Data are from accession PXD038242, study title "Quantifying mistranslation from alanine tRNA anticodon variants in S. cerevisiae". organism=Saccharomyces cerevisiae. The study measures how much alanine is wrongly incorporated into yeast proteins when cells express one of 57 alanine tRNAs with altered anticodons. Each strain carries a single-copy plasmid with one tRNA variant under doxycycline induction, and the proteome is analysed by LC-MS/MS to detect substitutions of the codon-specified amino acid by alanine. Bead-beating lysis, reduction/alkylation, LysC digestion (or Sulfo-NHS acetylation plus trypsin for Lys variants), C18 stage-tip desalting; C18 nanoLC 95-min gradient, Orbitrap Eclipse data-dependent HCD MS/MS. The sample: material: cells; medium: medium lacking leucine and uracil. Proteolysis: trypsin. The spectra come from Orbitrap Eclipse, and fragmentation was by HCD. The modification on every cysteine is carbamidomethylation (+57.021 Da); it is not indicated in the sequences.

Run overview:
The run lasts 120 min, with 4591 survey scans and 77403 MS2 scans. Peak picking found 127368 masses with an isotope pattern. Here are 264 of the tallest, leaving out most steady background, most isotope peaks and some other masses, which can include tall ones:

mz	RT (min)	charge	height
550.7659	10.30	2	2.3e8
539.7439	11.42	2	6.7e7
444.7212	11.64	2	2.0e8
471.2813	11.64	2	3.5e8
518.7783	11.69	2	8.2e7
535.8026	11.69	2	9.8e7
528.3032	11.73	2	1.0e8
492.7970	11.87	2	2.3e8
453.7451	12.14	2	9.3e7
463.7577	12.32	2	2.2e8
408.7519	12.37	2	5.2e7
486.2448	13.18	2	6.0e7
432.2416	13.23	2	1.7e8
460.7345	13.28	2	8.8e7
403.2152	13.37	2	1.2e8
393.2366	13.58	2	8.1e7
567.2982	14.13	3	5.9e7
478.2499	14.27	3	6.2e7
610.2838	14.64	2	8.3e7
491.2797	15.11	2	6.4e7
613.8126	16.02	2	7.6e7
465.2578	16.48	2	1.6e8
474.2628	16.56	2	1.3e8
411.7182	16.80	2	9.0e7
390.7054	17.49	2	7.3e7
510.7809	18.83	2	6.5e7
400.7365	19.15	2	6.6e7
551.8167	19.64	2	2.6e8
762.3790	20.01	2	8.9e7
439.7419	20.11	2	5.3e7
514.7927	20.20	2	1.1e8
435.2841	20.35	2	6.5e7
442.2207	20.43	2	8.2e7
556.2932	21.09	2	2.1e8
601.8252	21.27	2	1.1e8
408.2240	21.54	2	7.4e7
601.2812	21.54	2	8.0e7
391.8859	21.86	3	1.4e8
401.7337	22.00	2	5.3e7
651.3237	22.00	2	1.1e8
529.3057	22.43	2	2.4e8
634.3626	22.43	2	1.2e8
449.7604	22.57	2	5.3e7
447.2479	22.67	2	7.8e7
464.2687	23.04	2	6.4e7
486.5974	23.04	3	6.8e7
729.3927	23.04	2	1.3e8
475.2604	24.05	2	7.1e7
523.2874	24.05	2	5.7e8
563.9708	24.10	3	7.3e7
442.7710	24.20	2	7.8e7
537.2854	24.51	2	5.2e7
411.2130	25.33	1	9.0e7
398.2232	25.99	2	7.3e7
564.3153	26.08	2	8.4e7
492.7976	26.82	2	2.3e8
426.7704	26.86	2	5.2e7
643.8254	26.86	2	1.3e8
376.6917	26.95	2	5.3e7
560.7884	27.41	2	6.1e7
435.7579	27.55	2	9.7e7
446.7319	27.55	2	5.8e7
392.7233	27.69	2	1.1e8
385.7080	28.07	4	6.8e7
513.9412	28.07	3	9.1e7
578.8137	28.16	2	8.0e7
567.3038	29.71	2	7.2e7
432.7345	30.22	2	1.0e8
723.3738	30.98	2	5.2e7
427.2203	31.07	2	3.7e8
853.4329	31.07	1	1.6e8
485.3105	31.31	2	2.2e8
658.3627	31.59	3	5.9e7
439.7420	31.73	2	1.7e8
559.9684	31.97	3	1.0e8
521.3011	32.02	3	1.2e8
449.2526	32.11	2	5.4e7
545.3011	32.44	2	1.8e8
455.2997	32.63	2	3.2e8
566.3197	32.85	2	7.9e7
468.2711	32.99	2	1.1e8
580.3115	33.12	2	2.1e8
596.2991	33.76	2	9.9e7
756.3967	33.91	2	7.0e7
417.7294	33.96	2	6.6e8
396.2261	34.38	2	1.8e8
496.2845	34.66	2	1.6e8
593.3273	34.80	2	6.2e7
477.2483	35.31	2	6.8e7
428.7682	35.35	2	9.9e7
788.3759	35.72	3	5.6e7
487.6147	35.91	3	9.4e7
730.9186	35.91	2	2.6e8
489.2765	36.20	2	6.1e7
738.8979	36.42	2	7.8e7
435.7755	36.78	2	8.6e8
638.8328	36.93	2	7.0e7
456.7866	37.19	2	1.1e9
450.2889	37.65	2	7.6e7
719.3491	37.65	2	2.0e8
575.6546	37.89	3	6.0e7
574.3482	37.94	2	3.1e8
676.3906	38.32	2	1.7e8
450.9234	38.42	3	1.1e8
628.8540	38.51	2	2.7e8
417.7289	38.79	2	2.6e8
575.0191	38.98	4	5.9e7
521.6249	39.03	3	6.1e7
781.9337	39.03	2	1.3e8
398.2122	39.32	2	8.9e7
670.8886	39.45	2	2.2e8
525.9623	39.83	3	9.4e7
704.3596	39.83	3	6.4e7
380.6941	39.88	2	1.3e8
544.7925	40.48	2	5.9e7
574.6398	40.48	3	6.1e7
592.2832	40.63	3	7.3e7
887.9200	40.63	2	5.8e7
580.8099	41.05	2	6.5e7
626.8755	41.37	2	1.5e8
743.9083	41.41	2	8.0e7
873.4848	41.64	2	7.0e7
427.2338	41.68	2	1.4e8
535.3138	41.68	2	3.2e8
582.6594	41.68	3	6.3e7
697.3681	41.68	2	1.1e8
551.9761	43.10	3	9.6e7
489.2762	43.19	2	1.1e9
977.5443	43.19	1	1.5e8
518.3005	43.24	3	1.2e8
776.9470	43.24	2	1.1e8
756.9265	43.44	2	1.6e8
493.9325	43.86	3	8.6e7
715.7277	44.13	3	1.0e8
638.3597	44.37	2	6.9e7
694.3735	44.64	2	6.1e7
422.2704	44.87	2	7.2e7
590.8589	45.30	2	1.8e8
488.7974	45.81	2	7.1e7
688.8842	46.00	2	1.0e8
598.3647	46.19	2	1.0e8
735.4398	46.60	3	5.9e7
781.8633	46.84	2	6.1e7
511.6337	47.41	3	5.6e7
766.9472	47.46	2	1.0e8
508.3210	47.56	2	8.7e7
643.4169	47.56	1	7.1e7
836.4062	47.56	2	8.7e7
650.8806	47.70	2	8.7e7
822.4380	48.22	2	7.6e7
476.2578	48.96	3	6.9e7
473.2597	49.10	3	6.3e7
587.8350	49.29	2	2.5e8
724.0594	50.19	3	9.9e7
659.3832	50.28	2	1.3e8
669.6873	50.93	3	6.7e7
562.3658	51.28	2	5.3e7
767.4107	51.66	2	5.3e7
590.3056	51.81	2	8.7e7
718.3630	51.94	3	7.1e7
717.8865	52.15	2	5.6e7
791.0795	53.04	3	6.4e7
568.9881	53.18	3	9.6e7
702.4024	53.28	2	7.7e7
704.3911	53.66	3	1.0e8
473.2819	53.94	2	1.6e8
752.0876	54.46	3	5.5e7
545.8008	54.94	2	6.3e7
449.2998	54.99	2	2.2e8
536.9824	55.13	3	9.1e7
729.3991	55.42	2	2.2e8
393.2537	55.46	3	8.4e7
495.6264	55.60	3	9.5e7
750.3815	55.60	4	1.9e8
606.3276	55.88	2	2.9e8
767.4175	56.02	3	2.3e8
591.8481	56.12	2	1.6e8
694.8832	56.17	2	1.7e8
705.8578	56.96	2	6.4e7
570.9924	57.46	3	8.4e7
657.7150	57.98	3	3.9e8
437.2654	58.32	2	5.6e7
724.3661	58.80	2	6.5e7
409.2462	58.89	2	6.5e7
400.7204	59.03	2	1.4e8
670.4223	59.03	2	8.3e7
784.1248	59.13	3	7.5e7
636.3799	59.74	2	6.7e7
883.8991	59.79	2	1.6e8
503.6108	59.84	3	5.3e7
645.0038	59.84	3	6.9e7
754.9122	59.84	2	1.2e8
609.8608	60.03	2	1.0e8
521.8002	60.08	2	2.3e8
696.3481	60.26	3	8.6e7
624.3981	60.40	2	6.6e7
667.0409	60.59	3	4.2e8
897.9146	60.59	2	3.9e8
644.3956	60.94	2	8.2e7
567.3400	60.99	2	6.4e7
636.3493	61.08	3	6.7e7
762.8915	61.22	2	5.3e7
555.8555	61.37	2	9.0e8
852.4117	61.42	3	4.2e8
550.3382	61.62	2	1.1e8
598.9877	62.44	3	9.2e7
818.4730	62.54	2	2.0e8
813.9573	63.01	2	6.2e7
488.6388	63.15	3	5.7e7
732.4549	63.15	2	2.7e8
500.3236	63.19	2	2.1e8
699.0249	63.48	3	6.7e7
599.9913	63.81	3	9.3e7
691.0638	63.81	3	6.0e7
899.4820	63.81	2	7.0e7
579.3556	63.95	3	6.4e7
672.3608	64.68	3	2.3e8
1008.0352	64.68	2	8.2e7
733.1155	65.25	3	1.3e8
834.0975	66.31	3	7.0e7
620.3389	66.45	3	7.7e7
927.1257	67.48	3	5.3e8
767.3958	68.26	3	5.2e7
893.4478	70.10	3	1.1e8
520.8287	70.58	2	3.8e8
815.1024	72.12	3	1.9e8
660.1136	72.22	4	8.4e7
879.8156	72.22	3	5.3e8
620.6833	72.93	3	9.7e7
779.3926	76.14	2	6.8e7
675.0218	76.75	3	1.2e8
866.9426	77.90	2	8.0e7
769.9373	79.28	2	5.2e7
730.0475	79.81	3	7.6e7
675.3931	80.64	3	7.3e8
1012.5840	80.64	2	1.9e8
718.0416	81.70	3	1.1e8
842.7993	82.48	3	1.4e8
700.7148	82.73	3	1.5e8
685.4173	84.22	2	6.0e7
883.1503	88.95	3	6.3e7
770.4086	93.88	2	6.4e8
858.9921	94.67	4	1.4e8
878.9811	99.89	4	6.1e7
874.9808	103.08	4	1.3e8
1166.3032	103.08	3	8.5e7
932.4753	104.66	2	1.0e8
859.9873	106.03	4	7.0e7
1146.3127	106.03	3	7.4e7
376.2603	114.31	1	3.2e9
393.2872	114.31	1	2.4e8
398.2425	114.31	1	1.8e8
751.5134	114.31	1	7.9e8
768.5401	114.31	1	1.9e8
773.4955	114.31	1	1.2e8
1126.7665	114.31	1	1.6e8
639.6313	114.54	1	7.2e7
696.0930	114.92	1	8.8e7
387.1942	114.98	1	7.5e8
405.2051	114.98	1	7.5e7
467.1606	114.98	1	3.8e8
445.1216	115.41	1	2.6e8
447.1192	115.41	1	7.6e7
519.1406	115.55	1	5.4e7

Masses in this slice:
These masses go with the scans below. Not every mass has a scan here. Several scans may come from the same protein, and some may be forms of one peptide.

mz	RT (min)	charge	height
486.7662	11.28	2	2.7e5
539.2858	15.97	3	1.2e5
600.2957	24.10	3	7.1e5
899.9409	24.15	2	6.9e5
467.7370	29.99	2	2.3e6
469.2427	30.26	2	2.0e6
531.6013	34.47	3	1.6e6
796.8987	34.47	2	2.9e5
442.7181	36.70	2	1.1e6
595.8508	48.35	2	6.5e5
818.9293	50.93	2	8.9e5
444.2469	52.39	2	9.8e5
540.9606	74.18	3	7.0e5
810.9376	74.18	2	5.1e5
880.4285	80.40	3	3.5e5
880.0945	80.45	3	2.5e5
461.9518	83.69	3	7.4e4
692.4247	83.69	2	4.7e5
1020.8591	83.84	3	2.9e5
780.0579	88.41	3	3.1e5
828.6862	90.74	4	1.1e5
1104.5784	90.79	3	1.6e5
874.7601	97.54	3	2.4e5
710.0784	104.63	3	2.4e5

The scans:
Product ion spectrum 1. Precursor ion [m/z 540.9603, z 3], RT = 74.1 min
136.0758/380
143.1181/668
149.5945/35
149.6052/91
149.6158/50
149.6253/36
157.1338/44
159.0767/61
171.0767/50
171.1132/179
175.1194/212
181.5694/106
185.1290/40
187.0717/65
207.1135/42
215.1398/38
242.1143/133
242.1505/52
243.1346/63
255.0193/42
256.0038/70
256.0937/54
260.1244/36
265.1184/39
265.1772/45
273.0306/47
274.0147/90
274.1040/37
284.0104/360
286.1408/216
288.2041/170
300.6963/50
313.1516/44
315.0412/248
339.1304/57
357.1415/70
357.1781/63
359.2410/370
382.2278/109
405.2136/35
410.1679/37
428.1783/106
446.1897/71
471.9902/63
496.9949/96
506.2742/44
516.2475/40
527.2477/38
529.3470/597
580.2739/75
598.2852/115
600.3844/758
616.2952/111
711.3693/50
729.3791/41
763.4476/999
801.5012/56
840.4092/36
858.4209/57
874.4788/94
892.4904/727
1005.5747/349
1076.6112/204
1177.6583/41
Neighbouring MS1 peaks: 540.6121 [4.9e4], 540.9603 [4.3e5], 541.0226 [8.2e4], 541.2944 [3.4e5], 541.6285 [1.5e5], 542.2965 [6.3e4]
Peak labels: 175.1194 [y(1) +R]; 288.2041 [y(2) +I]; 359.2410 [y(3) +A]; 529.3470 [y(4) +K[+42.0106]]; 265.1772 [y(4)++]; 600.3844 [y(5) +A]; 300.6963 [y(5)++]; 763.4476 [y(6) +Y]; 382.2278 [y(6)++]; 892.4904 [y(7) +E]; 1005.5747 [y(8) +L]; 1076.6112 [y(9) +A]; 1177.6583 [y(10) +T]; 171.1132 [b(2) +GL]; 286.1408 [b(3) +D]; 357.1781 [b(4) +A]; 616.2952 [b(7) +STA]; 729.3791 [b(8) +L]; 858.4209 [b(9) +E]; 874.4788 [y(7)-H2O]; 527.2477 [b(6)-H2O]; 598.2852 [b(7)-H2O]; 711.3693 [b(8)-H2O]; 840.4092 [b(9)-H2O]; 143.1181 [a(2)]; 157.1338 [internal-AL-CO]; 159.0767 [internal-AS]; 185.1290 [internal-AL]; 187.0717 [internal-DA]; 215.1398 [internal-LE-CO]; 242.1143 [internal-AST-H2O]; 242.1505 [internal-AK[+42.0106]]; 243.1346 [internal-LE]; 256.0937 [internal-DAS-H2O]; 260.1244 [internal-AST]; 274.1040 [internal-DAS]; 405.2136 [internal-YAK[+42.0106]]; 136.0758 [Y immonium]
Likeliest peptide: GLDASTALEYAK[+42.0106]AIR - confident
Protein: Protein SNQ2 (SNQ2, P32568)

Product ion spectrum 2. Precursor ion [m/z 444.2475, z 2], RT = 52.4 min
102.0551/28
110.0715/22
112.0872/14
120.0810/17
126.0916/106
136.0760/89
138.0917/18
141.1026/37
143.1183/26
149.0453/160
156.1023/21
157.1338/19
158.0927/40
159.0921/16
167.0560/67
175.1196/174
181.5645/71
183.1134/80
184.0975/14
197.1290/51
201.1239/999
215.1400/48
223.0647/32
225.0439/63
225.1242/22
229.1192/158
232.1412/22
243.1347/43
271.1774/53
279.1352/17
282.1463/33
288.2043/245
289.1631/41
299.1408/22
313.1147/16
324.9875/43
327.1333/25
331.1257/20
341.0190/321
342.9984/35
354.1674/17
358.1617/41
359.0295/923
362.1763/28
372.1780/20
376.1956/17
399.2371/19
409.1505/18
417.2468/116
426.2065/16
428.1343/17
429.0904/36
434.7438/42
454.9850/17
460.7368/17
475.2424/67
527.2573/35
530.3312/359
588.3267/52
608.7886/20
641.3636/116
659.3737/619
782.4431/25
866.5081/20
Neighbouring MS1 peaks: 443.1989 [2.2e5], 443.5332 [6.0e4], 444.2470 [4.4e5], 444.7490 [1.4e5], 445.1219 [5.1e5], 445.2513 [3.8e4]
Peak labels: 175.1196 [y(1) +R]; 288.2043 [y(2) +L]; 417.2468 [y(3) +E]; 530.3312 [y(4) +L]; 659.3737 [y(5) +E]; 229.1192 [b(2) +DL]; 358.1617 [b(3) +E]; 158.0927 [y(1)-NH3]; 271.1774 [y(2)-NH3]; 399.2371 [y(3)-H2O]; 641.3636 [y(5)-H2O]; 201.1239 [a(2)]; 215.1400 [internal-LE-CO]; 225.1242 [internal-LE-H2O]; 243.1347 [internal-LE]; 354.1674 [internal-ELE-H2O]; 372.1780 [internal-ELE]; 102.0551 [E immonium]; 112.0872 [R-NH3 immonium]
Likeliest peptide: DLELELR - fairly confident
Protein: ISWI one complex protein 2 (IOC2, Q12072)

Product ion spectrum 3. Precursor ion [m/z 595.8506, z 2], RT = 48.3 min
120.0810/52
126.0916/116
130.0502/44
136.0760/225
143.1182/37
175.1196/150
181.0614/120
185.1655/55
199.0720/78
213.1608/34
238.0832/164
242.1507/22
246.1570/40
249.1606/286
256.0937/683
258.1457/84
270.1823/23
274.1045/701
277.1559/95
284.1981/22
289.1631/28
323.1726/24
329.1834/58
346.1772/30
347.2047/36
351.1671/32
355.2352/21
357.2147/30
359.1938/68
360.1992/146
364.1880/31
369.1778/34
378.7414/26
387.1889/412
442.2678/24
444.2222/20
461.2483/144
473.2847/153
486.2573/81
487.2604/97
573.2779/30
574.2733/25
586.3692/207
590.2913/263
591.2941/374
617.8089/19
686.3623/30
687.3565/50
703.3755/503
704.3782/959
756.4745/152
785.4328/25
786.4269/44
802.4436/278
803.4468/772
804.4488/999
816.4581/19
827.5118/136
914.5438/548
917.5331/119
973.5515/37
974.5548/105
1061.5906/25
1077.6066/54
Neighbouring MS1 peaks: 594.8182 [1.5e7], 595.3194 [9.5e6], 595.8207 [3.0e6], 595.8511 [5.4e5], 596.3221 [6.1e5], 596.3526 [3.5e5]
Peak labels: 175.1196 [y(1) +R]; 289.1631 [y(2) +N]; 360.1992 [y(3) +A]; 473.2847 [y(4) +L]; 586.3692 [y(5) +L]; 756.4745 [y(6) +K[+42.0106]]; 378.7414 [y(6)++]; 827.5118 [y(7) +A]; 914.5438 [y(8) +S]; 1077.6066 [y(9) +Y]; 277.1559 [b(2) +LY]; 364.1880 [b(3) +S]; 346.1772 [b(3)-H2O]; 249.1606 [a(2)]; 329.1834 [internal-SAK[+42.0106]]; 355.2352 [internal-AK[+42.0106]L]; 442.2678 [internal-SAK[+42.0106]L]; 126.0916 [K(ac)-NH3 immonium]; 136.0760 [Y immonium]; 143.1182 [K(ac) immonium]
Likeliest peptide: LYSAK[+42.0106]LLANR - confident
Protein: ISWI one complex protein 2 (IOC2, Q12072)

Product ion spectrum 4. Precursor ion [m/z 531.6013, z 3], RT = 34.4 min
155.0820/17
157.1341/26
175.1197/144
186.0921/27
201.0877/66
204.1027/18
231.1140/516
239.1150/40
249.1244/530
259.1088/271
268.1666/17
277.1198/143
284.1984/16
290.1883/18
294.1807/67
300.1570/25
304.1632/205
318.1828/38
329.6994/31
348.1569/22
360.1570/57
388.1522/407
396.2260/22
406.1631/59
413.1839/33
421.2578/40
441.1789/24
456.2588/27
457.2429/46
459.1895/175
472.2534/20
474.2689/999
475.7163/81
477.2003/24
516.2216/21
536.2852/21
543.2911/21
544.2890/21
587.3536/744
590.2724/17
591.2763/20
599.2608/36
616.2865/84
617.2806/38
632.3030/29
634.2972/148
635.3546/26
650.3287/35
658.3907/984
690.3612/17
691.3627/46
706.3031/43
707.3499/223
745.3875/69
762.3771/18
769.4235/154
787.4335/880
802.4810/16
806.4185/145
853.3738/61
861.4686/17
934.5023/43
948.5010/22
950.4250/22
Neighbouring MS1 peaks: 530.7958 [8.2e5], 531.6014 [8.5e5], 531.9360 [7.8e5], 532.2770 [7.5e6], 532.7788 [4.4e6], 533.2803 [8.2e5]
Peak labels: 175.1197 [y(1) +R]; 421.2578 [y(3) +FV]; 536.2852 [y(4) +D]; 650.3287 [y(5) +N]; 707.3499 [y(6) +G]; 806.4185 [y(7) +V]; 239.1150 [b(2) +HT]; 516.2216 [b(4) +YN]; 599.2608 [b(5)-H2O]
Likeliest peptide: HTYNTK[+42.0106]VGNDFVR - fairly confident
Protein: Protein SNQ2 (SNQ2, P32568)
Probably co-isolated: LPFDSEEAR [z=2] - 591.2763 [y(5)]; 706.3031 [y(6)]; 853.3738 [y(7)]; 950.4250 [y(8)]

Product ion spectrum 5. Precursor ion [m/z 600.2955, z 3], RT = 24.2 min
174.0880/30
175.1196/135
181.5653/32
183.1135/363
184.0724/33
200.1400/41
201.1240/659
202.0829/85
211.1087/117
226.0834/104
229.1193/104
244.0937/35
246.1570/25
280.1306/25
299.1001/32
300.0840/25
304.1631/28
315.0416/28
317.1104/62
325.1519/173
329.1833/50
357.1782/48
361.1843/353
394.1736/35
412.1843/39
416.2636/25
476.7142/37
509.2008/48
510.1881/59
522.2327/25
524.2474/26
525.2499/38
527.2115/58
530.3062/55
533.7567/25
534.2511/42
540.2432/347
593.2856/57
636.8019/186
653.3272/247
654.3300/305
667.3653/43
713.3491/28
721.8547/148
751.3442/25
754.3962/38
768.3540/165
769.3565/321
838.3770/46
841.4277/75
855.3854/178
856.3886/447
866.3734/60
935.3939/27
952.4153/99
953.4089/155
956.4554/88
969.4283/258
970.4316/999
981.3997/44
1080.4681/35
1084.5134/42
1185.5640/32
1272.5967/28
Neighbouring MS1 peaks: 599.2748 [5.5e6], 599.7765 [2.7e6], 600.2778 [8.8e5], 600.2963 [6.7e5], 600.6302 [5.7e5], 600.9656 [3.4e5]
Peak labels: 175.1196 [y(1) +R]; 246.1570 [y(2) +A]; 416.2636 [y(4) +AV]; 530.3062 [y(5) +N]; 667.3653 [y(6) +H]; 754.3962 [y(7) +S]; 841.4277 [y(8) +S]; 956.4554 [y(9) +D]; 1084.5134 [y(10) +Q]; 1185.5640 [y(11) +T]; 593.2856 [y(11)++]; 1272.5967 [y(12) +S]; 636.8019 [y(12)++]; 721.8547 [y(13)++ +K[+42.0106]]; 244.0937 [b(2) +[+42.0106]-SN]; 357.1782 [b(3) +I]; 533.7567 [y(10)-H2O++]; 534.2511 [y(10)-NH3++]; 226.0834 [b(2)-H2O]; 768.3540 [b(14)-H2O++]; 329.1833 [a(3)]
Likeliest peptide: [+42.0106]-SNIK[+42.0106]STQDSSHNAVAR - confident
Protein: Protein SNQ2 (SNQ2, P32568)

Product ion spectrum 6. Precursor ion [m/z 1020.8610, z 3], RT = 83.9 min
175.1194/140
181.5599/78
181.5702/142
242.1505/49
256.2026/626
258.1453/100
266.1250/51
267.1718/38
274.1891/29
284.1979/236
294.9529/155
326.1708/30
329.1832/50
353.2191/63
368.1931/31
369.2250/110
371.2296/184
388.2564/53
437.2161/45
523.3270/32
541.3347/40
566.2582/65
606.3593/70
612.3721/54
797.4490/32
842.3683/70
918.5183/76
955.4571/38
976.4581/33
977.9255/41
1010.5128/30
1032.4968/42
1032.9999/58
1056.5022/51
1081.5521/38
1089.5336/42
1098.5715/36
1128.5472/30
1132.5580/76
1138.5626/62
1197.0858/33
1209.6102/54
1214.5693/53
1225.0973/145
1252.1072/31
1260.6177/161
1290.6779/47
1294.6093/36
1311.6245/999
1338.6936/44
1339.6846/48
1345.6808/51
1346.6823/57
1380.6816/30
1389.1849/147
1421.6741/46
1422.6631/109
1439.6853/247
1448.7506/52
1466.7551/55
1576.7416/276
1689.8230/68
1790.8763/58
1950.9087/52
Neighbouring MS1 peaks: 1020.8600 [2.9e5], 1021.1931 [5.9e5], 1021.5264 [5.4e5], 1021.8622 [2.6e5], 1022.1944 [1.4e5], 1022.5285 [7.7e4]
Peak labels: 175.1194 [y(1) +R]; 437.2161 [y(3) +FD]; 566.2582 [y(4) +E]; 842.3683 [y(6) +FE]; 955.4571 [y(7) +L]; 1056.5022 [y(8) +T]; 1214.5693 [y(10) +SA]; 1311.6245 [y(11) +P]; 1439.6853 [y(12) +Q]; 1576.7416 [y(13) +H]; 1689.8230 [y(14) +I]; 1790.8763 [y(15) +T]; 1950.9087 [y(16) +C]; 1032.4968 [y(17)++ +L]; 1132.5580 [y(19)++ +SI]; 1225.0973 [y(21)++ +GQ]; 1260.6177 [y(22)++ +A]; 1345.6808 [y(23)++ +K[+42.0106]]; 1389.1849 [y(24)++ +S]; 284.1979 [b(2) +K[+42.0106]L]; 371.2296 [b(3) +S]; 541.3347 [b(4) +K[+42.0106]]; 612.3721 [b(5) +A]; 797.4490 [b(7) +GQ]; 1294.6093 [y(11)-NH3]; 1421.6741 [y(12)-H2O]; 1422.6631 [y(12)-NH3]; 1252.1072 [y(22)-NH3++]; 1380.6816 [y(24)-NH3++]; 267.1718 [b(2)-NH3]; 353.2191 [b(3)-H2O]; 523.3270 [b(4)-H2O]; 256.2026 [a(2)]; 242.1505 [internal-K[+42.0106]A]; 258.1453 [internal-SK[+42.0106]]; 266.1250 [internal-HQ]; 329.1832 [internal-SK[+42.0106]A]; 1032.9999 [y(17)++ 13C]
Likeliest peptide: K[+42.0106]LSK[+42.0106]AGQSILCTIHQPSATLFEEFDR - fairly confident
Protein: Protein SNQ2 (SNQ2, P32568)

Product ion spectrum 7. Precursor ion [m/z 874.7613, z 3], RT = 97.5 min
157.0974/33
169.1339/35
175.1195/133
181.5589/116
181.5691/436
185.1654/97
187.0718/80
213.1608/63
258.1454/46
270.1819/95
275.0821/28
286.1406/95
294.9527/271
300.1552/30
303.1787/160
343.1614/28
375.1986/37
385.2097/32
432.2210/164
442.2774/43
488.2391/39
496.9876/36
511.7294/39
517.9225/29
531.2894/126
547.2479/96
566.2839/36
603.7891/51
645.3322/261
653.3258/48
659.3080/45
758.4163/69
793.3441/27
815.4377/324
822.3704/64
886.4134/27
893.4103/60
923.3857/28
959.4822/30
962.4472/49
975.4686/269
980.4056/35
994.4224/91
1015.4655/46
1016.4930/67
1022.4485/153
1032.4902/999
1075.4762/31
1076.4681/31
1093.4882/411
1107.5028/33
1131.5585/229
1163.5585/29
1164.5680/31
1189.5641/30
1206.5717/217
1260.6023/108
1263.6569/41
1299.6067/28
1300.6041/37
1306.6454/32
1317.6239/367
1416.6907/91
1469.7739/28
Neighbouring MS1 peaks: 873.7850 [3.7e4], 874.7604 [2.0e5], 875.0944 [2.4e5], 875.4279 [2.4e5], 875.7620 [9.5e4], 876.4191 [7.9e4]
Peak labels: 175.1195 [y(1) +R]; 303.1787 [y(2) +Q]; 432.2210 [y(3) +E]; 531.2894 [y(4) +V]; 645.3322 [y(5) +N]; 758.4163 [y(6) +L]; 815.4377 [y(7) +G]; 975.4686 [y(8) +C]; 488.2391 [y(8)++]; 1032.4902 [y(9) +G]; 1131.5585 [y(10) +V]; 566.2839 [y(10)++]; 1260.6023 [y(11) +E]; 1317.6239 [y(12) +G]; 1416.6907 [y(13) +V]; 213.1608 [b(2) +VL]; 270.1819 [b(3) +G]; 659.3080 [b(6) +MEE]; 822.3704 [b(7) +Y]; 893.4103 [b(8) +A]; 1022.4485 [b(9) +E]; 1093.4882 [b(10) +A]; 1206.5717 [b(11) +L]; 1015.4655 [y(9)-NH3]; 1299.6067 [y(12)-H2O]; 1300.6041 [y(12)-NH3]; 1075.4762 [b(10)-H2O]; 185.1654 [a(2)]; 157.0974 [internal-VG]; 187.0718 [internal-GE]; 275.0821 [internal-GCG]; 286.1406 [internal-VGE]; 343.1614 [internal-NVE]; 385.2097 [internal-AEAL]
Likeliest peptide: VLGMEEYAEALVGEVGCGLNVEQR - confident
Protein: Protein SNQ2 (SNQ2, P32568)

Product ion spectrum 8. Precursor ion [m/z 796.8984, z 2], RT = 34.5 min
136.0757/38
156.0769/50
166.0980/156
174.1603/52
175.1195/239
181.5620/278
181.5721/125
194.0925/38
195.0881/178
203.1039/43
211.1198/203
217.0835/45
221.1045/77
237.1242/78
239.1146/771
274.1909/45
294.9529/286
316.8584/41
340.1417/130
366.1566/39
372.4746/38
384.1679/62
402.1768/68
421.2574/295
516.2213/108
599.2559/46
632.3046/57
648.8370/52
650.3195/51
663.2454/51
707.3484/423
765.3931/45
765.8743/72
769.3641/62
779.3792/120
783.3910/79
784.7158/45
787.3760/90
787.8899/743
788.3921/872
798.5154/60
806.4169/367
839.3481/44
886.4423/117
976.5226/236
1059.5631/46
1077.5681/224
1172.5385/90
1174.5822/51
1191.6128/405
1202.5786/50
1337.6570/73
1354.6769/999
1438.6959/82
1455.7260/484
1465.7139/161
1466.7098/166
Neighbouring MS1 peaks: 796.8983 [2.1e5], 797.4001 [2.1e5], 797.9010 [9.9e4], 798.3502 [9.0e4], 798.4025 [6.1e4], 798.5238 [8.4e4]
Same neutral mass as scan 4, in a different charge state and at about the same time. The peaks in common include that scan's b(2), b(4), y(1), y(3), y(6) and y(7).
Peak labels: 175.1195 [y(1) +R]; 274.1909 [y(2) +V]; 421.2574 [y(3) +F]; 707.3484 [y(6) +GND]; 806.4169 [y(7) +V]; 976.5226 [y(8) +K[+42.0106]]; 1077.5681 [y(9) +T]; 1191.6128 [y(10) +N]; 1354.6769 [y(11) +Y]; 1455.7260 [y(12) +T]; 239.1146 [b(2) +HT]; 402.1768 [b(3) +Y]; 516.2213 [b(4) +N]; 787.3760 [b(6) +TK[+42.0106]]; 886.4423 [b(7) +V]; 1172.5385 [b(10) +GND]; 1059.5631 [y(9)-H2O]; 1174.5822 [y(10)-NH3]; 1337.6570 [y(11)-NH3]; 1438.6959 [y(12)-NH3]; 221.1045 [b(2)-H2O]; 384.1679 [b(3)-H2O]; 599.2559 [b(5)-H2O]; 769.3641 [b(6)-H2O]; 211.1198 [a(2)]; 787.8899 [precursor-H2O++]; 136.0757 [Y immonium]; 788.3921 [precursor-H2O++ 13C]
Likeliest peptide: HTYNTK[+42.0106]VGNDFVR - confident
Protein: Protein SNQ2 (SNQ2, P32568)

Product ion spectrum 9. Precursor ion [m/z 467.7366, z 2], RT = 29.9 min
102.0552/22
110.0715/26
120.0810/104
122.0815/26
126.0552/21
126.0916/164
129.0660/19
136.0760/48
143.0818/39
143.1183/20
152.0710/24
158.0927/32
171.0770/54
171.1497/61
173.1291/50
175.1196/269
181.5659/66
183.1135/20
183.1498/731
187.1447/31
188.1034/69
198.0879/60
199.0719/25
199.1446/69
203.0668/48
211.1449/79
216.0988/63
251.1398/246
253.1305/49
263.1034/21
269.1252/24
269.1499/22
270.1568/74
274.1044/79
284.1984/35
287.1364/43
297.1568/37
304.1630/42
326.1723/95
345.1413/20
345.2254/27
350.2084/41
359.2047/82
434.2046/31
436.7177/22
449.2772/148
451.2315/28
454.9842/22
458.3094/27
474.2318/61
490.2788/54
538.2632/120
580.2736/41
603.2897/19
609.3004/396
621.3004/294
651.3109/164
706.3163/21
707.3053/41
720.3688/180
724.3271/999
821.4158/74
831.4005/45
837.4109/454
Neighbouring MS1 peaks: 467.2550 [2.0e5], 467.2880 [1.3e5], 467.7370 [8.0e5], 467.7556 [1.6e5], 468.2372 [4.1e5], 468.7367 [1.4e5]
Peak labels: 175.1196 [y(1) +R]; 304.1630 [y(2) +E]; 451.2315 [y(3) +F]; 538.2632 [y(4) +S]; 609.3004 [y(5) +A]; 724.3271 [y(6) +D]; 837.4109 [y(7) +I]; 211.1449 [b(2) +PI]; 326.1723 [b(3) +D]; 158.0927 [y(1)-NH3]; 287.1364 [y(2)-NH3]; 434.2046 [y(3)-NH3]; 706.3163 [y(6)-H2O]; 707.3053 [y(6)-NH3]; 183.1498 [a(2)]; 274.1044 [internal-DAS]; 102.0552 [E immonium]; 120.0810 [F immonium]
Likeliest peptide: PIDASFER - confident
Protein: Protein SNQ2 (SNQ2, P32568)

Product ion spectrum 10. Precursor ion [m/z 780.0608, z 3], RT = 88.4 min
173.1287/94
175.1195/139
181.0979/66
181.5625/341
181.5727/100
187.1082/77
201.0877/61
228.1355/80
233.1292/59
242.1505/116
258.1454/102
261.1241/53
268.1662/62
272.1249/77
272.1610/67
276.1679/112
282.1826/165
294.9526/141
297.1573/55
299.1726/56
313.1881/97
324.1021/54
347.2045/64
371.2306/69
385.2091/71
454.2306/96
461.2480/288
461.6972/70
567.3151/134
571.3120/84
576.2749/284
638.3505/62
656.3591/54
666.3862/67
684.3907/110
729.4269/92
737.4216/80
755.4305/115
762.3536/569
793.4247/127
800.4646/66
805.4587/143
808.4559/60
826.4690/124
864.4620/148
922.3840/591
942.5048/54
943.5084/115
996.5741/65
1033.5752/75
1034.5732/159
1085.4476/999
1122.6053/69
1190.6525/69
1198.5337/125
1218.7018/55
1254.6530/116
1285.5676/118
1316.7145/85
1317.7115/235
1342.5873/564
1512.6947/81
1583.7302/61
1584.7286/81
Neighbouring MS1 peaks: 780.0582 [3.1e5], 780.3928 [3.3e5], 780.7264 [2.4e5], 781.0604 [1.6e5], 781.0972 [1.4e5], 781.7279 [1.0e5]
Peak labels: 175.1195 [y(1) +R]; 276.1679 [y(2) +T]; 347.2045 [y(3) +A]; 461.2480 [y(4) +N]; 576.2749 [y(5) +D]; 762.3536 [y(6) +W]; 922.3840 [y(7) +C]; 461.6972 [y(7)++]; 1085.4476 [y(8) +Y]; 1198.5337 [y(9) +I]; 1285.5676 [y(10) +S]; 1342.5873 [y(11) +G]; 1512.6947 [y(12) +K[+42.0106]]; 1583.7302 [y(13) +A]; 187.1082 [b(2) +VS]; 371.2306 [b(4) +IA]; 571.3120 [b(6) +EA]; 684.3907 [b(7) +L]; 755.4305 [b(8) +A]; 826.4690 [b(9) +A]; 996.5741 [b(10) +K[+42.0106]]; 282.1826 [b(3)-H2O]; 666.3862 [b(7)-H2O]; 737.4216 [b(8)-H2O]; 808.4559 [b(9)-H2O]; 201.0877 [internal-AE]; 228.1355 [internal-K[+42.0106]G]; 242.1505 [internal-AK[+42.0106]]; 258.1454 [internal-GSI]; 272.1249 [internal-AEA]; 272.1610 [internal-SIA]; 299.1726 [internal-AK[+42.0106]G]; 313.1881 [internal-AAK[+42.0106]]; 324.1021 [internal-YC]; 385.2091 [internal-IAEA]; 1584.7286 [y(13) 13C]
Likeliest peptide: VSIAEALAAK[+42.0106]GSIYCWDNATR - confident
Protein: Protein SNQ2 (SNQ2, P32568) (or a close relative)

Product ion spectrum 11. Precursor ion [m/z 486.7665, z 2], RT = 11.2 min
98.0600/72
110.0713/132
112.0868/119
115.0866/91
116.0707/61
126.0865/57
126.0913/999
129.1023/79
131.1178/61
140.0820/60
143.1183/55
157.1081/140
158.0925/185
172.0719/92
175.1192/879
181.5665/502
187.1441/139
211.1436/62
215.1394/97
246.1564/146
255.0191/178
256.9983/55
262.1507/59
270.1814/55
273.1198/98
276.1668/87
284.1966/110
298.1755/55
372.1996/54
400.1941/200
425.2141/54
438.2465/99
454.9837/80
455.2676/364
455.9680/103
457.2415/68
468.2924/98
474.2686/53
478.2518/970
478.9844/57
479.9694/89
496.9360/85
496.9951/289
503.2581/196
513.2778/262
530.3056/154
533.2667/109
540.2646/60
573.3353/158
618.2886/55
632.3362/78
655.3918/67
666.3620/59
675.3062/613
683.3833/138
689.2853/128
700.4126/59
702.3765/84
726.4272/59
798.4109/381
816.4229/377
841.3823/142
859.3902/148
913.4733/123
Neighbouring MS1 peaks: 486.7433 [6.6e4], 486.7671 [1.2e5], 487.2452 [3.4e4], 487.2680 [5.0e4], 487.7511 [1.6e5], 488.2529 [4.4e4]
Peak labels: 175.1192 [y(1) +R]; 573.3353 [y(4) +LK[+42.0106]D]; 702.3765 [y(5) +E]; 816.4229 [y(6) +N]; 400.1941 [b(3) +RNE]; 513.2778 [b(4) +L]; 683.3833 [b(5) +K[+42.0106]]; 798.4109 [b(6) +D]; 157.1081 [y(1)-H2O]; 158.0925 [y(1)-NH3]; 273.1198 [y(2)-NH3]; 666.3620 [b(5)-NH3]; 372.1996 [a(3)]; 655.3918 [a(5)]; 478.2518 [precursor-NH3++]; 112.0868 [R-NH3 immonium]; 126.0913 [K(ac)-NH3 immonium]; 143.1183 [K(ac) immonium]
Likeliest peptide: RNELK[+42.0106]DR - confident
Protein: ISWI one complex protein 2 (IOC2, Q12072)

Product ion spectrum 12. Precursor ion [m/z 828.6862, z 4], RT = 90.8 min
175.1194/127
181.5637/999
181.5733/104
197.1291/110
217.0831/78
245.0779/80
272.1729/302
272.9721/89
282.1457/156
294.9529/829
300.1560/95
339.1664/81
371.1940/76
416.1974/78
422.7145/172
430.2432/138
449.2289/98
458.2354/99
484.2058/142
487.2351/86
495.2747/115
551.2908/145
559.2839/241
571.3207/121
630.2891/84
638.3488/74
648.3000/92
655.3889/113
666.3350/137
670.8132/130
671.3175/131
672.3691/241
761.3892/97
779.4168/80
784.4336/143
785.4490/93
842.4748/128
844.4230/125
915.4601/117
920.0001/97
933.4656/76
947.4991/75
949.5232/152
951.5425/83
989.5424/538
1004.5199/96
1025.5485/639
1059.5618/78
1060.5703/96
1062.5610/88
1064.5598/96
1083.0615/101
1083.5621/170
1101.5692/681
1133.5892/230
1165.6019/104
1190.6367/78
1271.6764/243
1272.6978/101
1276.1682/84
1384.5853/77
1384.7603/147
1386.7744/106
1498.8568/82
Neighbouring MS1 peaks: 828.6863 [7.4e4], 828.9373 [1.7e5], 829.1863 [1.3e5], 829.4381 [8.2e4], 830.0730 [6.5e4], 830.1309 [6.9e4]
Peak labels: 175.1194 [y(1) +R]; 272.1729 [y(2) +P]; 655.3889 [y(5) +NK[+42.0106]V]; 784.4336 [y(6) +E]; 947.4991 [y(7) +Y]; 1004.5199 [y(8) +G]; 1101.5692 [y(9) +P]; 551.2908 [y(9)++]; 1271.6764 [y(10) +K[+42.0106]]; 1384.7603 [y(11) +I]; 920.0001 [y(15)++]; 1025.5485 [y(17)++ +PN]; 1083.0615 [y(18)++ +D]; 1133.5892 [y(19)++ +T]; 1276.1682 [y(22)++ +TAL]; 648.3000 [b(6)]; 761.3892 [b(7) +L]; 933.4656 [b(9) +TA]; 1083.5621 [y(9)-H2O]; 484.2058 [b(5)-NH3]; 630.2891 [b(6)-H2O]; 844.4230 [b(8)-H2O]; 915.4601 [b(9)-H2O]; 666.3350 [internal-PNGFHL]
Likeliest peptide: QATAEFLTALTDPNGFHLIK[+42.0106]PGYENK[+42.0106]VPR - fairly confident
Protein: Protein SNQ2 (SNQ2, P32568)

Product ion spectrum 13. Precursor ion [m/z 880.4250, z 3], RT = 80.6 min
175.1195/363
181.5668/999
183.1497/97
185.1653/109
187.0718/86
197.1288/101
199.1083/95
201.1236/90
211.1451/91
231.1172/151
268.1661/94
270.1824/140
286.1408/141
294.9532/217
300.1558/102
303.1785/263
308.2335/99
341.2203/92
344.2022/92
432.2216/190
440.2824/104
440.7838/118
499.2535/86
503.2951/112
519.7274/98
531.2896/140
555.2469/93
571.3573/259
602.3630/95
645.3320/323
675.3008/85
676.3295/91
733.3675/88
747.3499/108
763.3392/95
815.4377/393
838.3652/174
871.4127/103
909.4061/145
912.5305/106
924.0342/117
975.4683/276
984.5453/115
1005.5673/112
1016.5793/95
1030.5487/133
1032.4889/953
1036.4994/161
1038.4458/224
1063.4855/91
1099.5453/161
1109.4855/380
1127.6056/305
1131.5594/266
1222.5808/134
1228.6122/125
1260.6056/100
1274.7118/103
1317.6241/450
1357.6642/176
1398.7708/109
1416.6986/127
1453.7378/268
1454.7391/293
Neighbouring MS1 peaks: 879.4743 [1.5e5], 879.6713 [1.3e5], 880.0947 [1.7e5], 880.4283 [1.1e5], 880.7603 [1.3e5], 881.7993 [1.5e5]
Peak labels: 175.1195 [y(1) +R]; 303.1785 [y(2) +Q]; 432.2216 [y(3) +E]; 531.2896 [y(4) +V]; 645.3320 [y(5) +N]; 815.4377 [y(7) +GL]; 975.4683 [y(8) +C]; 1032.4889 [y(9) +G]; 1131.5594 [y(10) +V]; 1260.6056 [y(11) +E]; 1317.6241 [y(12) +G]; 1416.6986 [y(13) +V]; 270.1824 [b(3) +VLG]; 675.3008 [b(6) +M[+15.9949]EE]; 838.3652 [b(7) +Y]; 909.4061 [b(8) +A]; 1038.4458 [b(9) +E]; 1109.4855 [b(10) +A]; 185.1653 [a(2)]; 187.0718 [internal-GE]; 286.1408 [internal-VGE]; 341.2203 [internal-ALVG]
Likeliest peptide: VLGM[+15.9949]EEYAEALVGEVGCGLNVEQR via the M+1 peak - confident
Protein: Protein SNQ2 (SNQ2, P32568)

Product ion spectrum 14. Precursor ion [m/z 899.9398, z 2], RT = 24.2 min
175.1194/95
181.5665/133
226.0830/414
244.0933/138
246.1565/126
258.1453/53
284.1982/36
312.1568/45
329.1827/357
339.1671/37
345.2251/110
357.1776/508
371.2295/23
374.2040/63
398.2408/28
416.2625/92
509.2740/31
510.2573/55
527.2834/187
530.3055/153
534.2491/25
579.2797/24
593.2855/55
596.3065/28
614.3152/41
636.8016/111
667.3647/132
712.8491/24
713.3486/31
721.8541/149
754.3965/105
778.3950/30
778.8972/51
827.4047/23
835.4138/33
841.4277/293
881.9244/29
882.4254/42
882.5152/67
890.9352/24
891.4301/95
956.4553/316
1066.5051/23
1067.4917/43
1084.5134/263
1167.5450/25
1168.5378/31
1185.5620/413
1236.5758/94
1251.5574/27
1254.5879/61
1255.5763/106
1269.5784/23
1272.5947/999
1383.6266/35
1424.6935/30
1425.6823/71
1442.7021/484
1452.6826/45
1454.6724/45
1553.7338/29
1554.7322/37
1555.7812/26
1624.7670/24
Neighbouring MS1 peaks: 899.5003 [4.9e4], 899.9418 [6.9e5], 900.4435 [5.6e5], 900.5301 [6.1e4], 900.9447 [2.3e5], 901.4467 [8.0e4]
The same neutral mass as scan 5, in a different charge state and at about the same time. Shared peaks include that scan's y(8), y(9), y(10), y(11), y(11)++, y(12), y(12)++ and y(13)++.
Peak labels: 175.1194 [y(1) +R]; 246.1565 [y(2) +A]; 345.2251 [y(3) +V]; 416.2625 [y(4) +A]; 530.3055 [y(5) +N]; 667.3647 [y(6) +H]; 754.3965 [y(7) +S]; 841.4277 [y(8) +S]; 956.4553 [y(9) +D]; 1084.5134 [y(10) +Q]; 1185.5620 [y(11) +T]; 593.2855 [y(11)++]; 1272.5947 [y(12) +S]; 636.8016 [y(12)++]; 1442.7021 [y(13) +K[+42.0106]]; 721.8541 [y(13)++]; 1555.7812 [y(14) +I]; 778.3950 [y(14)++]; 835.4138 [y(15)++ +N]; 244.0933 [b(2) +[+42.0106]-SN]; 357.1776 [b(3) +I]; 527.2834 [b(4) +K[+42.0106]]; 614.3152 [b(5) +S]; 1269.5784 [b(11)]; 1383.6266 [b(12) +N]; 1553.7338 [b(14) +AV]; 1624.7670 [b(15) +A]; 1066.5051 [y(10)-H2O]; 1067.4917 [y(10)-NH3]; 534.2491 [y(10)-NH3++]; 1167.5450 [y(11)-H2O]; 1168.5378 [y(11)-NH3]; 1254.5879 [y(12)-H2O]; 1255.5763 [y(12)-NH3]; 1424.6935 [y(13)-H2O]; 1425.6823 [y(13)-NH3]; 712.8491 [y(13)-H2O++]; 226.0830 [b(2)-H2O]; 339.1671 [b(3)-H2O]; 509.2740 [b(4)-H2O]; 510.2573 [b(4)-NH3]; 596.3065 [b(5)-H2O]; 1251.5574 [b(11)-H2O]; 329.1827 [a(3)]; 890.9352 [precursor-H2O++]; 891.4301 [precursor-NH3++]; 258.1453 [internal-K[+42.0106]S]; 284.1982 [internal-IK[+42.0106]]; 371.2295 [internal-IK[+42.0106]S]; 398.2408 [internal-NIK[+42.0106]]; 713.3486 [y(13)-H2O++ 13C]; 778.8972 [y(14)++ 13C]; 1554.7322 [b(14) 13C]
Likeliest peptide: [+42.0106]-SNIK[+42.0106]STQDSSHNAVAR - confident
Protein: Protein SNQ2 (SNQ2, P32568)

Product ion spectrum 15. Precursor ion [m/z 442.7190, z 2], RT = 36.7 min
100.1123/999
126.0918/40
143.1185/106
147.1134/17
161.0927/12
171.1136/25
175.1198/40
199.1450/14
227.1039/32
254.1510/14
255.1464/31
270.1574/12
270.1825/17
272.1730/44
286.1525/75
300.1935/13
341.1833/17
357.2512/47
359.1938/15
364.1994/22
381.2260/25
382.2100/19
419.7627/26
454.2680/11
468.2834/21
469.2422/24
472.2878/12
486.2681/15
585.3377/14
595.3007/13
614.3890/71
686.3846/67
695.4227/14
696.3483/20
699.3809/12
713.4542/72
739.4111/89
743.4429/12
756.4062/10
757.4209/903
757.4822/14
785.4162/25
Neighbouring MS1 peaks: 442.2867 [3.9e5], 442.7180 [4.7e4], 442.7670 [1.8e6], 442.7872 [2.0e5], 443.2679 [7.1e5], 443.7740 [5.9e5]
Peak labels: 175.1198 [y(1) +R]; 595.3007 [y(4) +SFW]; 696.3483 [y(5) +T]; 161.0927 [a(2)]
Likeliest peptide: TSTSFWR - fairly confident
Protein: Protein SNQ2 (SNQ2, P32568)

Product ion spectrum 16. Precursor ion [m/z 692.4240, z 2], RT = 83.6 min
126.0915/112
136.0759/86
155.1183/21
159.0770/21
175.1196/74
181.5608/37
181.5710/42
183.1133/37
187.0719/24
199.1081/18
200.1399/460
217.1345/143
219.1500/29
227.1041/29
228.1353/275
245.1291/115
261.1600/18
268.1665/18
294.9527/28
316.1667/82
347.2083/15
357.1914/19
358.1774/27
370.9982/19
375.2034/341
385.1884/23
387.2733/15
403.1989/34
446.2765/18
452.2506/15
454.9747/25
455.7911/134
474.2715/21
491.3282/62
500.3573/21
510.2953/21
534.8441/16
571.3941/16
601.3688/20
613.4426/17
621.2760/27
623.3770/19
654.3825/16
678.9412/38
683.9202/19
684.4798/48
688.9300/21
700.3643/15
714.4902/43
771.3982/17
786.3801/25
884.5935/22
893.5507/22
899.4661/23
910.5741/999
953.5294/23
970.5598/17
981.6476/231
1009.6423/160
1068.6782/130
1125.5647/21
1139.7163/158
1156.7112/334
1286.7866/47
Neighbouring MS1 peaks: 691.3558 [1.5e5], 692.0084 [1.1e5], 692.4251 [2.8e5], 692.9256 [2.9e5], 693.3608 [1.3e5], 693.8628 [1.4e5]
Peak labels: 175.1196 [y(1) +R]; 571.3941 [y(4) +K[+42.0106]II]; 684.4798 [y(5) +L]; 910.5741 [y(7) +PE]; 455.7911 [y(7)++]; 1009.6423 [y(8) +V]; 1156.7112 [y(9) +F]; 228.1353 [b(2) +NI]; 375.2034 [b(3) +F]; 474.2715 [b(4) +V]; 700.3643 [b(6) +PE]; 893.5507 [y(7)-NH3]; 357.1914 [b(3)-H2O]; 358.1774 [b(3)-NH3]; 200.1399 [a(2)]; 347.2083 [a(3)]; 446.2765 [a(4)]; 199.1081 [internal-PE-CO]; 227.1041 [internal-PE]; 261.1600 [internal-IF]; 510.2953 [internal-PELK[+42.0106]]; 623.3770 [internal-PELK[+42.0106]I]; 126.0915 [K(ac)-NH3 immonium]
Likeliest peptide: NIFVPELK[+42.0106]IIR - confident
Protein: ISWI one complex protein 2 (IOC2, Q12072)

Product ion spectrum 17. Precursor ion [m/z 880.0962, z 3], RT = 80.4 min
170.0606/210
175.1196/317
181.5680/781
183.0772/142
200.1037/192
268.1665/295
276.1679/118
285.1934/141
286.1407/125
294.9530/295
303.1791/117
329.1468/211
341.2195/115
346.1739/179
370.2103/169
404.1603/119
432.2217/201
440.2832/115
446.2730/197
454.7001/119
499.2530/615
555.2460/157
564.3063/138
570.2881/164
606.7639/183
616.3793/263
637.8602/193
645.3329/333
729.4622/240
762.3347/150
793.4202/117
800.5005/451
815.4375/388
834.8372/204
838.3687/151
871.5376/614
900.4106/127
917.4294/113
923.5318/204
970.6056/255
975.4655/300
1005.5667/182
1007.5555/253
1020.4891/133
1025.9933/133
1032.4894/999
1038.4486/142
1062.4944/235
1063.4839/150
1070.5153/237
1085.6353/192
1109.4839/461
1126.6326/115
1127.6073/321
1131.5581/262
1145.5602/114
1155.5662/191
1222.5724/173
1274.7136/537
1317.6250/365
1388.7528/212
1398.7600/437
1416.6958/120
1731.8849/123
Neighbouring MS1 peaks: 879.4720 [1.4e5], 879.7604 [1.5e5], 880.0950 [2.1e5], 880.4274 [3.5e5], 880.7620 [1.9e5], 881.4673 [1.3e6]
Relative to scan 7, this peptide measures about 16.00 Da heavier. Shared peaks include that scan's y(3), y(5), y(7), y(8), y(9), y(10), y(12) and y(13). Moved by the same mass: that scan's b(7) to 838.3687, b(9) to 1038.4486, b(10) to 1109.4839, b(11) to 1222.5724.
Peak labels: 175.1196 [y(1) +R]; 303.1791 [y(2) +Q]; 432.2217 [y(3) +E]; 645.3329 [y(5) +NV]; 815.4375 [y(7) +GL]; 975.4655 [y(8) +C]; 1032.4894 [y(9) +G]; 1131.5581 [y(10) +V]; 1317.6250 [y(12) +GE]; 1416.6958 [y(13) +V]; 838.3687 [b(7)]; 1038.4486 [b(9) +AE]; 1109.4839 [b(10) +A]; 1222.5724 [b(11) +L]; 286.1407 [internal-VGE]; 341.2195 [internal-ALVG]
Likeliest peptide: VLGM[+15.9949]EEYAEALVGEVGCGLNVEQR - fairly confident
Protein: Protein SNQ2 (SNQ2, P32568)

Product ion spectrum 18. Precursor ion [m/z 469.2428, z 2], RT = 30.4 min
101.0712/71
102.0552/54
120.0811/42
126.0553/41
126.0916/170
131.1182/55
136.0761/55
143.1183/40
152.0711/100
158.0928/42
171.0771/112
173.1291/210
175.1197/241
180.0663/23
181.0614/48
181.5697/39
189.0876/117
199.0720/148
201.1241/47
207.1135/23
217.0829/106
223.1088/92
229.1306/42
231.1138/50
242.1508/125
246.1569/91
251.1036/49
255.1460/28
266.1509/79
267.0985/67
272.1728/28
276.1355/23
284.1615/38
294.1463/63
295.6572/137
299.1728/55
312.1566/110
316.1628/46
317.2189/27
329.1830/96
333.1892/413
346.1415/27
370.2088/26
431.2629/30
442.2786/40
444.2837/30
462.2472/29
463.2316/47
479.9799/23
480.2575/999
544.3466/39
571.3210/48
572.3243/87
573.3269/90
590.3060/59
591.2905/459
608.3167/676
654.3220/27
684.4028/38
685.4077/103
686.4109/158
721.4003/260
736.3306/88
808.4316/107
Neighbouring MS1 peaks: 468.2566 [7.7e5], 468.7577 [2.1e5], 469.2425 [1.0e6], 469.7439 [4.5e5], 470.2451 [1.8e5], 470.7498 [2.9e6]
Peak labels: 175.1197 [y(1) +R]; 246.1569 [y(2) +A]; 333.1892 [y(3) +S]; 480.2575 [y(4) +F]; 608.3167 [y(5) +Q]; 721.4003 [y(6) +L]; 808.4316 [y(7) +S]; 217.0829 [b(2) +ES]; 158.0928 [y(1)-NH3]; 229.1306 [y(2)-NH3]; 316.1628 [y(3)-NH3]; 462.2472 [y(4)-H2O]; 463.2316 [y(4)-NH3]; 590.3060 [y(5)-H2O]; 591.2905 [y(5)-NH3]; 295.6572 [y(5)-H2O++]; 199.0720 [b(2)-H2O]; 312.1566 [b(3)-H2O]; 102.0552 [a(1)]; 189.0876 [a(2)]; 173.1291 [internal-SL-CO]; 201.1241 [internal-SL]; 242.1508 [internal-LQ]; 276.1355 [internal-QF]; 329.1830 [internal-SLQ]; 101.0712 [Q immonium]; 120.0811 [F immonium]
Likeliest peptide: ESLQFSAR - confident
Protein: Protein SNQ2 (SNQ2, P32568) (or a close relative)

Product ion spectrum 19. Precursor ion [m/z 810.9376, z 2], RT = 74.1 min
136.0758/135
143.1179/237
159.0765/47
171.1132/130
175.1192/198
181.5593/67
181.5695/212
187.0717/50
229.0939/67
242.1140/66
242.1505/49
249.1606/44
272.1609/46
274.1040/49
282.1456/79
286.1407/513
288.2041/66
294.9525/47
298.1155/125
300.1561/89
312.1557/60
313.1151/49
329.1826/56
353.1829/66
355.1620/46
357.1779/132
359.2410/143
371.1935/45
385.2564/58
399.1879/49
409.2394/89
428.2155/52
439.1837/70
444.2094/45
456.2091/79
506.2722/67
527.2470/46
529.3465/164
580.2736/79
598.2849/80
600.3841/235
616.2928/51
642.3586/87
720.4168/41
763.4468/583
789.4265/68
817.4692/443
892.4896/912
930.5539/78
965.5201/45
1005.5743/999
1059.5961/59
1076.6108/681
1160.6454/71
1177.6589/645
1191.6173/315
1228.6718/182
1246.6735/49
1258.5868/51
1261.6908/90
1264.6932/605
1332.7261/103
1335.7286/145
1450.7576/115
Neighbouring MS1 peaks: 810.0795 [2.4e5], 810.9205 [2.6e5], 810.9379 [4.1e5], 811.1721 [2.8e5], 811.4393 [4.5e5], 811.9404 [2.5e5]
The same neutral mass as scan 1, in a different charge state and at about the same time. Shared peaks include scan 1's y(3), y(4), y(5), y(6), y(7), y(8), y(9) and y(10).
Peak labels: 175.1192 [y(1) +R]; 288.2041 [y(2) +I]; 359.2410 [y(3) +A]; 529.3465 [y(4) +K[+42.0106]]; 600.3841 [y(5) +A]; 763.4468 [y(6) +Y]; 892.4896 [y(7) +E]; 1005.5743 [y(8) +L]; 1076.6108 [y(9) +A]; 1177.6589 [y(10) +T]; 1264.6932 [y(11) +S]; 1335.7286 [y(12) +A]; 1450.7576 [y(13) +D]; 171.1132 [b(2) +GL]; 286.1407 [b(3) +D]; 357.1779 [b(4) +A]; 444.2094 [b(5) +S]; 616.2928 [b(7) +TA]; 1246.6735 [y(11)-H2O]; 527.2470 [b(6)-H2O]; 598.2849 [b(7)-H2O]; 143.1179 [a(2)]; 329.1826 [a(4)]; 159.0765 [internal-AS]; 187.0717 [internal-DA]; 242.1505 [internal-AK[+42.0106]]; 274.1040 [internal-DAS]; 300.1561 [internal-LDA]; 136.0758 [Y immonium]
Likeliest peptide: GLDASTALEYAK[+42.0106]AIR - confident
Protein: Protein SNQ2 (SNQ2, P32568)

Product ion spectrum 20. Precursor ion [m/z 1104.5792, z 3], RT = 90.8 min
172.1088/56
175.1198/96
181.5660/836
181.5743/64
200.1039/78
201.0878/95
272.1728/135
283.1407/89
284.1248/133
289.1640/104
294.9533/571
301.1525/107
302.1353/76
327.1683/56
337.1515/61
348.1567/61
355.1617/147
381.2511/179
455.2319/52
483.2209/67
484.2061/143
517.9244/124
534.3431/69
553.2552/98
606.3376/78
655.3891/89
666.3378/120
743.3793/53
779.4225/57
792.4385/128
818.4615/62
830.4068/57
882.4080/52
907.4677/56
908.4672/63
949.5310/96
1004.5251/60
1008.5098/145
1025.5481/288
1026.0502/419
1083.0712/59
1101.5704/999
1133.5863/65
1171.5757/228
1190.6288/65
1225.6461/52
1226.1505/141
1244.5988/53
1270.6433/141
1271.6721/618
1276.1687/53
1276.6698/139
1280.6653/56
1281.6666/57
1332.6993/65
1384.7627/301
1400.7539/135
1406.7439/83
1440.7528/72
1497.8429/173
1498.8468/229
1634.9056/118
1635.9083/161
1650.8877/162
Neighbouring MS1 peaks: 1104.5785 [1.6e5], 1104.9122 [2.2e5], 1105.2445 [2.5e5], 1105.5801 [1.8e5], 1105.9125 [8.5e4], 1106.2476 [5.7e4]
The same neutral mass as scan 12, in a different charge state and at about the same time. The peaks in common include that scan's y(8), y(9), y(10), y(11), y(17)++, y(18)++, y(19)++ and y(22)++.
Peak labels: 175.1198 [y(1) +R]; 272.1728 [y(2) +P]; 655.3891 [y(5) +NK[+42.0106]V]; 1004.5251 [y(8) +GYE]; 1101.5704 [y(9) +P]; 1271.6721 [y(10) +K[+42.0106]]; 1384.7627 [y(11) +I]; 1497.8429 [y(12) +L]; 1634.9056 [y(13) +H]; 1025.5481 [y(17)++]; 1083.0712 [y(18)++ +D]; 1133.5863 [y(19)++ +T]; 1225.6461 [y(21)++ +AL]; 1276.1687 [y(22)++ +T]; 1332.6993 [y(23)++ +L]; 200.1039 [b(2) +QA]; 301.1525 [b(3) +T]; 283.1407 [b(3)-H2O]; 284.1248 [b(3)-NH3]; 355.1617 [b(4)-NH3]; 483.2209 [b(5)-H2O]; 484.2061 [b(5)-NH3]; 743.3793 [b(7)-H2O]; 172.1088 [a(2)]; 201.0878 [internal-AE]; 302.1353 [internal-TAE]; 348.1567 [internal-AEF]; 381.2511 [internal-IK[+42.0106]P]; 534.3431 [internal-HLIK[+42.0106]]; 553.2552 [internal-PNGFH]; 666.3378 [internal-PNGFHL]; 1026.0502 [y(17)++ 13C]; 1226.1505 [y(21)++ 13C]; 1276.6698 [y(22)++ 13C]; 1498.8468 [y(12) 13C]; 1635.9083 [y(13) 13C]
Likeliest peptide: QATAEFLTALTDPNGFHLIK[+42.0106]PGYENK[+42.0106]VPR - fairly confident
Protein: Protein SNQ2 (SNQ2, P32568)

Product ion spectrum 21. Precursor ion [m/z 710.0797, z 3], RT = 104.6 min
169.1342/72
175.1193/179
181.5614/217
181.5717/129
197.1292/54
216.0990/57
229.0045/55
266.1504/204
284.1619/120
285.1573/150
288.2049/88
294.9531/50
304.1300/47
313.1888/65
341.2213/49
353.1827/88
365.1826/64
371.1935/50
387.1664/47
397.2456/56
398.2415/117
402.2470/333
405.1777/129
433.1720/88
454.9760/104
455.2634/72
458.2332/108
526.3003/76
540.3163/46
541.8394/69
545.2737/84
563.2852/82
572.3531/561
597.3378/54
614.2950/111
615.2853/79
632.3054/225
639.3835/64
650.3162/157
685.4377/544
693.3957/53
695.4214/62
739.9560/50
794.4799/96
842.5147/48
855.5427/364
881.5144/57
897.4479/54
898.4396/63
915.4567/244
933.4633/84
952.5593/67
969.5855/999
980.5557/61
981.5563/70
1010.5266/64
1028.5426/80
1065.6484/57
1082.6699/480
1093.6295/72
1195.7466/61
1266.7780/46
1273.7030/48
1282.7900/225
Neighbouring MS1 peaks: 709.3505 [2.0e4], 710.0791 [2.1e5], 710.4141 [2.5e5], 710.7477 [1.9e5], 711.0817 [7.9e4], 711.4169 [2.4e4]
Peak labels: 175.1193 [y(1) +R]; 288.2049 [y(2) +I]; 402.2470 [y(3) +N]; 572.3531 [y(4) +K[+42.0106]]; 685.4377 [y(5) +I]; 855.5427 [y(6) +K[+42.0106]]; 969.5855 [y(7) +N]; 1082.6699 [y(8) +L]; 541.8394 [y(8)++]; 1195.7466 [y(9) +I]; 1282.7900 [y(10) +S]; 739.9560 [y(12)++ +PV]; 216.0990 [b(2) +QS]; 563.2852 [b(5) +SFL]; 650.3162 [b(6) +S]; 933.4633 [b(9) +PVS]; 952.5593 [y(7)-NH3]; 1065.6484 [y(8)-NH3]; 433.1720 [b(4)-NH3]; 545.2737 [b(5)-H2O]; 632.3054 [b(6)-H2O]; 915.4567 [b(9)-H2O]; 1028.5426 [b(10)-H2O]; 169.1342 [internal-PV-CO]; 197.1292 [internal-PV]; 266.1504 [internal-SPV-H2O]; 284.1619 [internal-SPV]; 285.1573 [internal-NK[+42.0106]]; 341.2213 [internal-ILN]; 371.1935 [internal-SPVS]; 397.2456 [internal-LSPV]; 398.2415 [internal-LNK[+42.0106]]
Likeliest peptide: QSSFLSPVSILNK[+42.0106]IK[+42.0106]NIR - fairly confident
Protein: Protein SNQ2 (SNQ2, P32568)

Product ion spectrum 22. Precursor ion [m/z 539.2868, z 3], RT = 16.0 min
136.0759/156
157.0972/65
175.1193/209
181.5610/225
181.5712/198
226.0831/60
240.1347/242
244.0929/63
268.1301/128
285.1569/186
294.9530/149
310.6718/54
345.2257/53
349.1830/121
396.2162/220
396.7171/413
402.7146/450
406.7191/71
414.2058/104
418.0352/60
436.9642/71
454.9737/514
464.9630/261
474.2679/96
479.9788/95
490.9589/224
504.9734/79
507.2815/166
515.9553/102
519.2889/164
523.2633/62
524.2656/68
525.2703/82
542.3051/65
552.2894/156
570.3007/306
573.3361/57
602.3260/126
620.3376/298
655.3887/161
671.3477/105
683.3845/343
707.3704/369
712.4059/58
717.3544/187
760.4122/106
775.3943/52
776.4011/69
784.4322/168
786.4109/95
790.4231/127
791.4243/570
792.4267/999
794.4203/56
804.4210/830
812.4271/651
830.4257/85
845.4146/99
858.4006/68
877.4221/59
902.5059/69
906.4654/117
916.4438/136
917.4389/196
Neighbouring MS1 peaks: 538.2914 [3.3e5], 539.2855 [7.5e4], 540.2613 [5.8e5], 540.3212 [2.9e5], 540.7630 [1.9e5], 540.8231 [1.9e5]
Peak labels: 175.1193 [y(1) +R]; 349.1830 [y(3) +SS]; 519.2889 [y(4) +K[+42.0106]]; 620.3376 [y(5) +T]; 310.6718 [y(5)++]; 707.3704 [y(6) +S]; 804.4210 [y(7) +P]; 402.7146 [y(7)++]; 570.3007 [b(5)]; 683.3845 [b(6) +L]; 812.4271 [b(7) +E]; 406.7191 [b(7)++]; 602.3260 [y(5)-H2O]; 786.4109 [y(7)-H2O]; 916.4438 [y(8)-NH3]; 552.2894 [b(5)-H2O]; 794.4203 [b(7)-H2O]; 542.3051 [a(5)]; 655.3887 [a(6)]; 784.4322 [a(7)]
Likeliest peptide: RPQSTLEPSTK[+42.0106]SSR - confident
Protein: ISWI one complex protein 2 (IOC2, Q12072)

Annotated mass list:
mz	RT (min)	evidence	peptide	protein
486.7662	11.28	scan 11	RNELK[+42.0106]DR	IOC2
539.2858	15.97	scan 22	RPQSTLEPSTK[+42.0106]SSR	IOC2
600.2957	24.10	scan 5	[+42.0106]-SNIK[+42.0106]STQDSSHNAVAR	SNQ2
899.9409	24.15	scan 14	[+42.0106]-SNIK[+42.0106]STQDSSHNAVAR	SNQ2
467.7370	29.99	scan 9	PIDASFER	SNQ2
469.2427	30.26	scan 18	ESLQFSAR	SNQ2 (or a close relative)
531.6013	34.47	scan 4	HTYNTK[+42.0106]VGNDFVR	SNQ2
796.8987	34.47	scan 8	HTYNTK[+42.0106]VGNDFVR	SNQ2
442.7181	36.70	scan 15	TSTSFWR	SNQ2
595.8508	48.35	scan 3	LYSAK[+42.0106]LLANR	IOC2
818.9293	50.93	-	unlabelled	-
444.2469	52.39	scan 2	DLELELR	IOC2
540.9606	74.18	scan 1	GLDASTALEYAK[+42.0106]AIR	SNQ2
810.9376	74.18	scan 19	GLDASTALEYAK[+42.0106]AIR	SNQ2
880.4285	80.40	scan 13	VLGM[+15.9949]EEYAEALVGEVGCGLNVEQR via the M+1 peak	SNQ2
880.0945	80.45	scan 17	VLGM[+15.9949]EEYAEALVGEVGCGLNVEQR	SNQ2
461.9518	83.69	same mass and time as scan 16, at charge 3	NIFVPELK[+42.0106]IIR	IOC2
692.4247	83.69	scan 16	NIFVPELK[+42.0106]IIR	IOC2
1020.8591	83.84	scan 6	K[+42.0106]LSK[+42.0106]AGQSILCTIHQPSATLFEEFDR	SNQ2
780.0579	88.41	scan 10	VSIAEALAAK[+42.0106]GSIYCWDNATR	SNQ2 (or a close relative)
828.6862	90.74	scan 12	QATAEFLTALTDPNGFHLIK[+42.0106]PGYENK[+42.0106]VPR	SNQ2
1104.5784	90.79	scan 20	QATAEFLTALTDPNGFHLIK[+42.0106]PGYENK[+42.0106]VPR	SNQ2
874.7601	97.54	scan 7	VLGMEEYAEALVGEVGCGLNVEQR	SNQ2
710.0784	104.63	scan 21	QSSFLSPVSILNK[+42.0106]IK[+42.0106]NIR	SNQ2

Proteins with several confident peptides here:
- Scans 1, 4, 5, 6, 7, 8, 9, 10, 12, 13, 14, 15, 17, 18, 19, 20 and 21: 11 peptides of Protein SNQ2 (SNQ2, P32568). These scans cover residues 2-17, 295-307, 317-352, 412-440, 920-927, 946-953, 975-998, 1038-1063, 1179-1185 and 1480-1497 of its 1501 residues. 2 of the peptides could also come from a close relative.
- Scans 2, 3, 11, 16 and 22: 5 peptides of ISWI one complex protein 2 (IOC2, Q12072). These scans cover residues 351-360, 444-450, 626-639 and 661-678 of its 812 residues.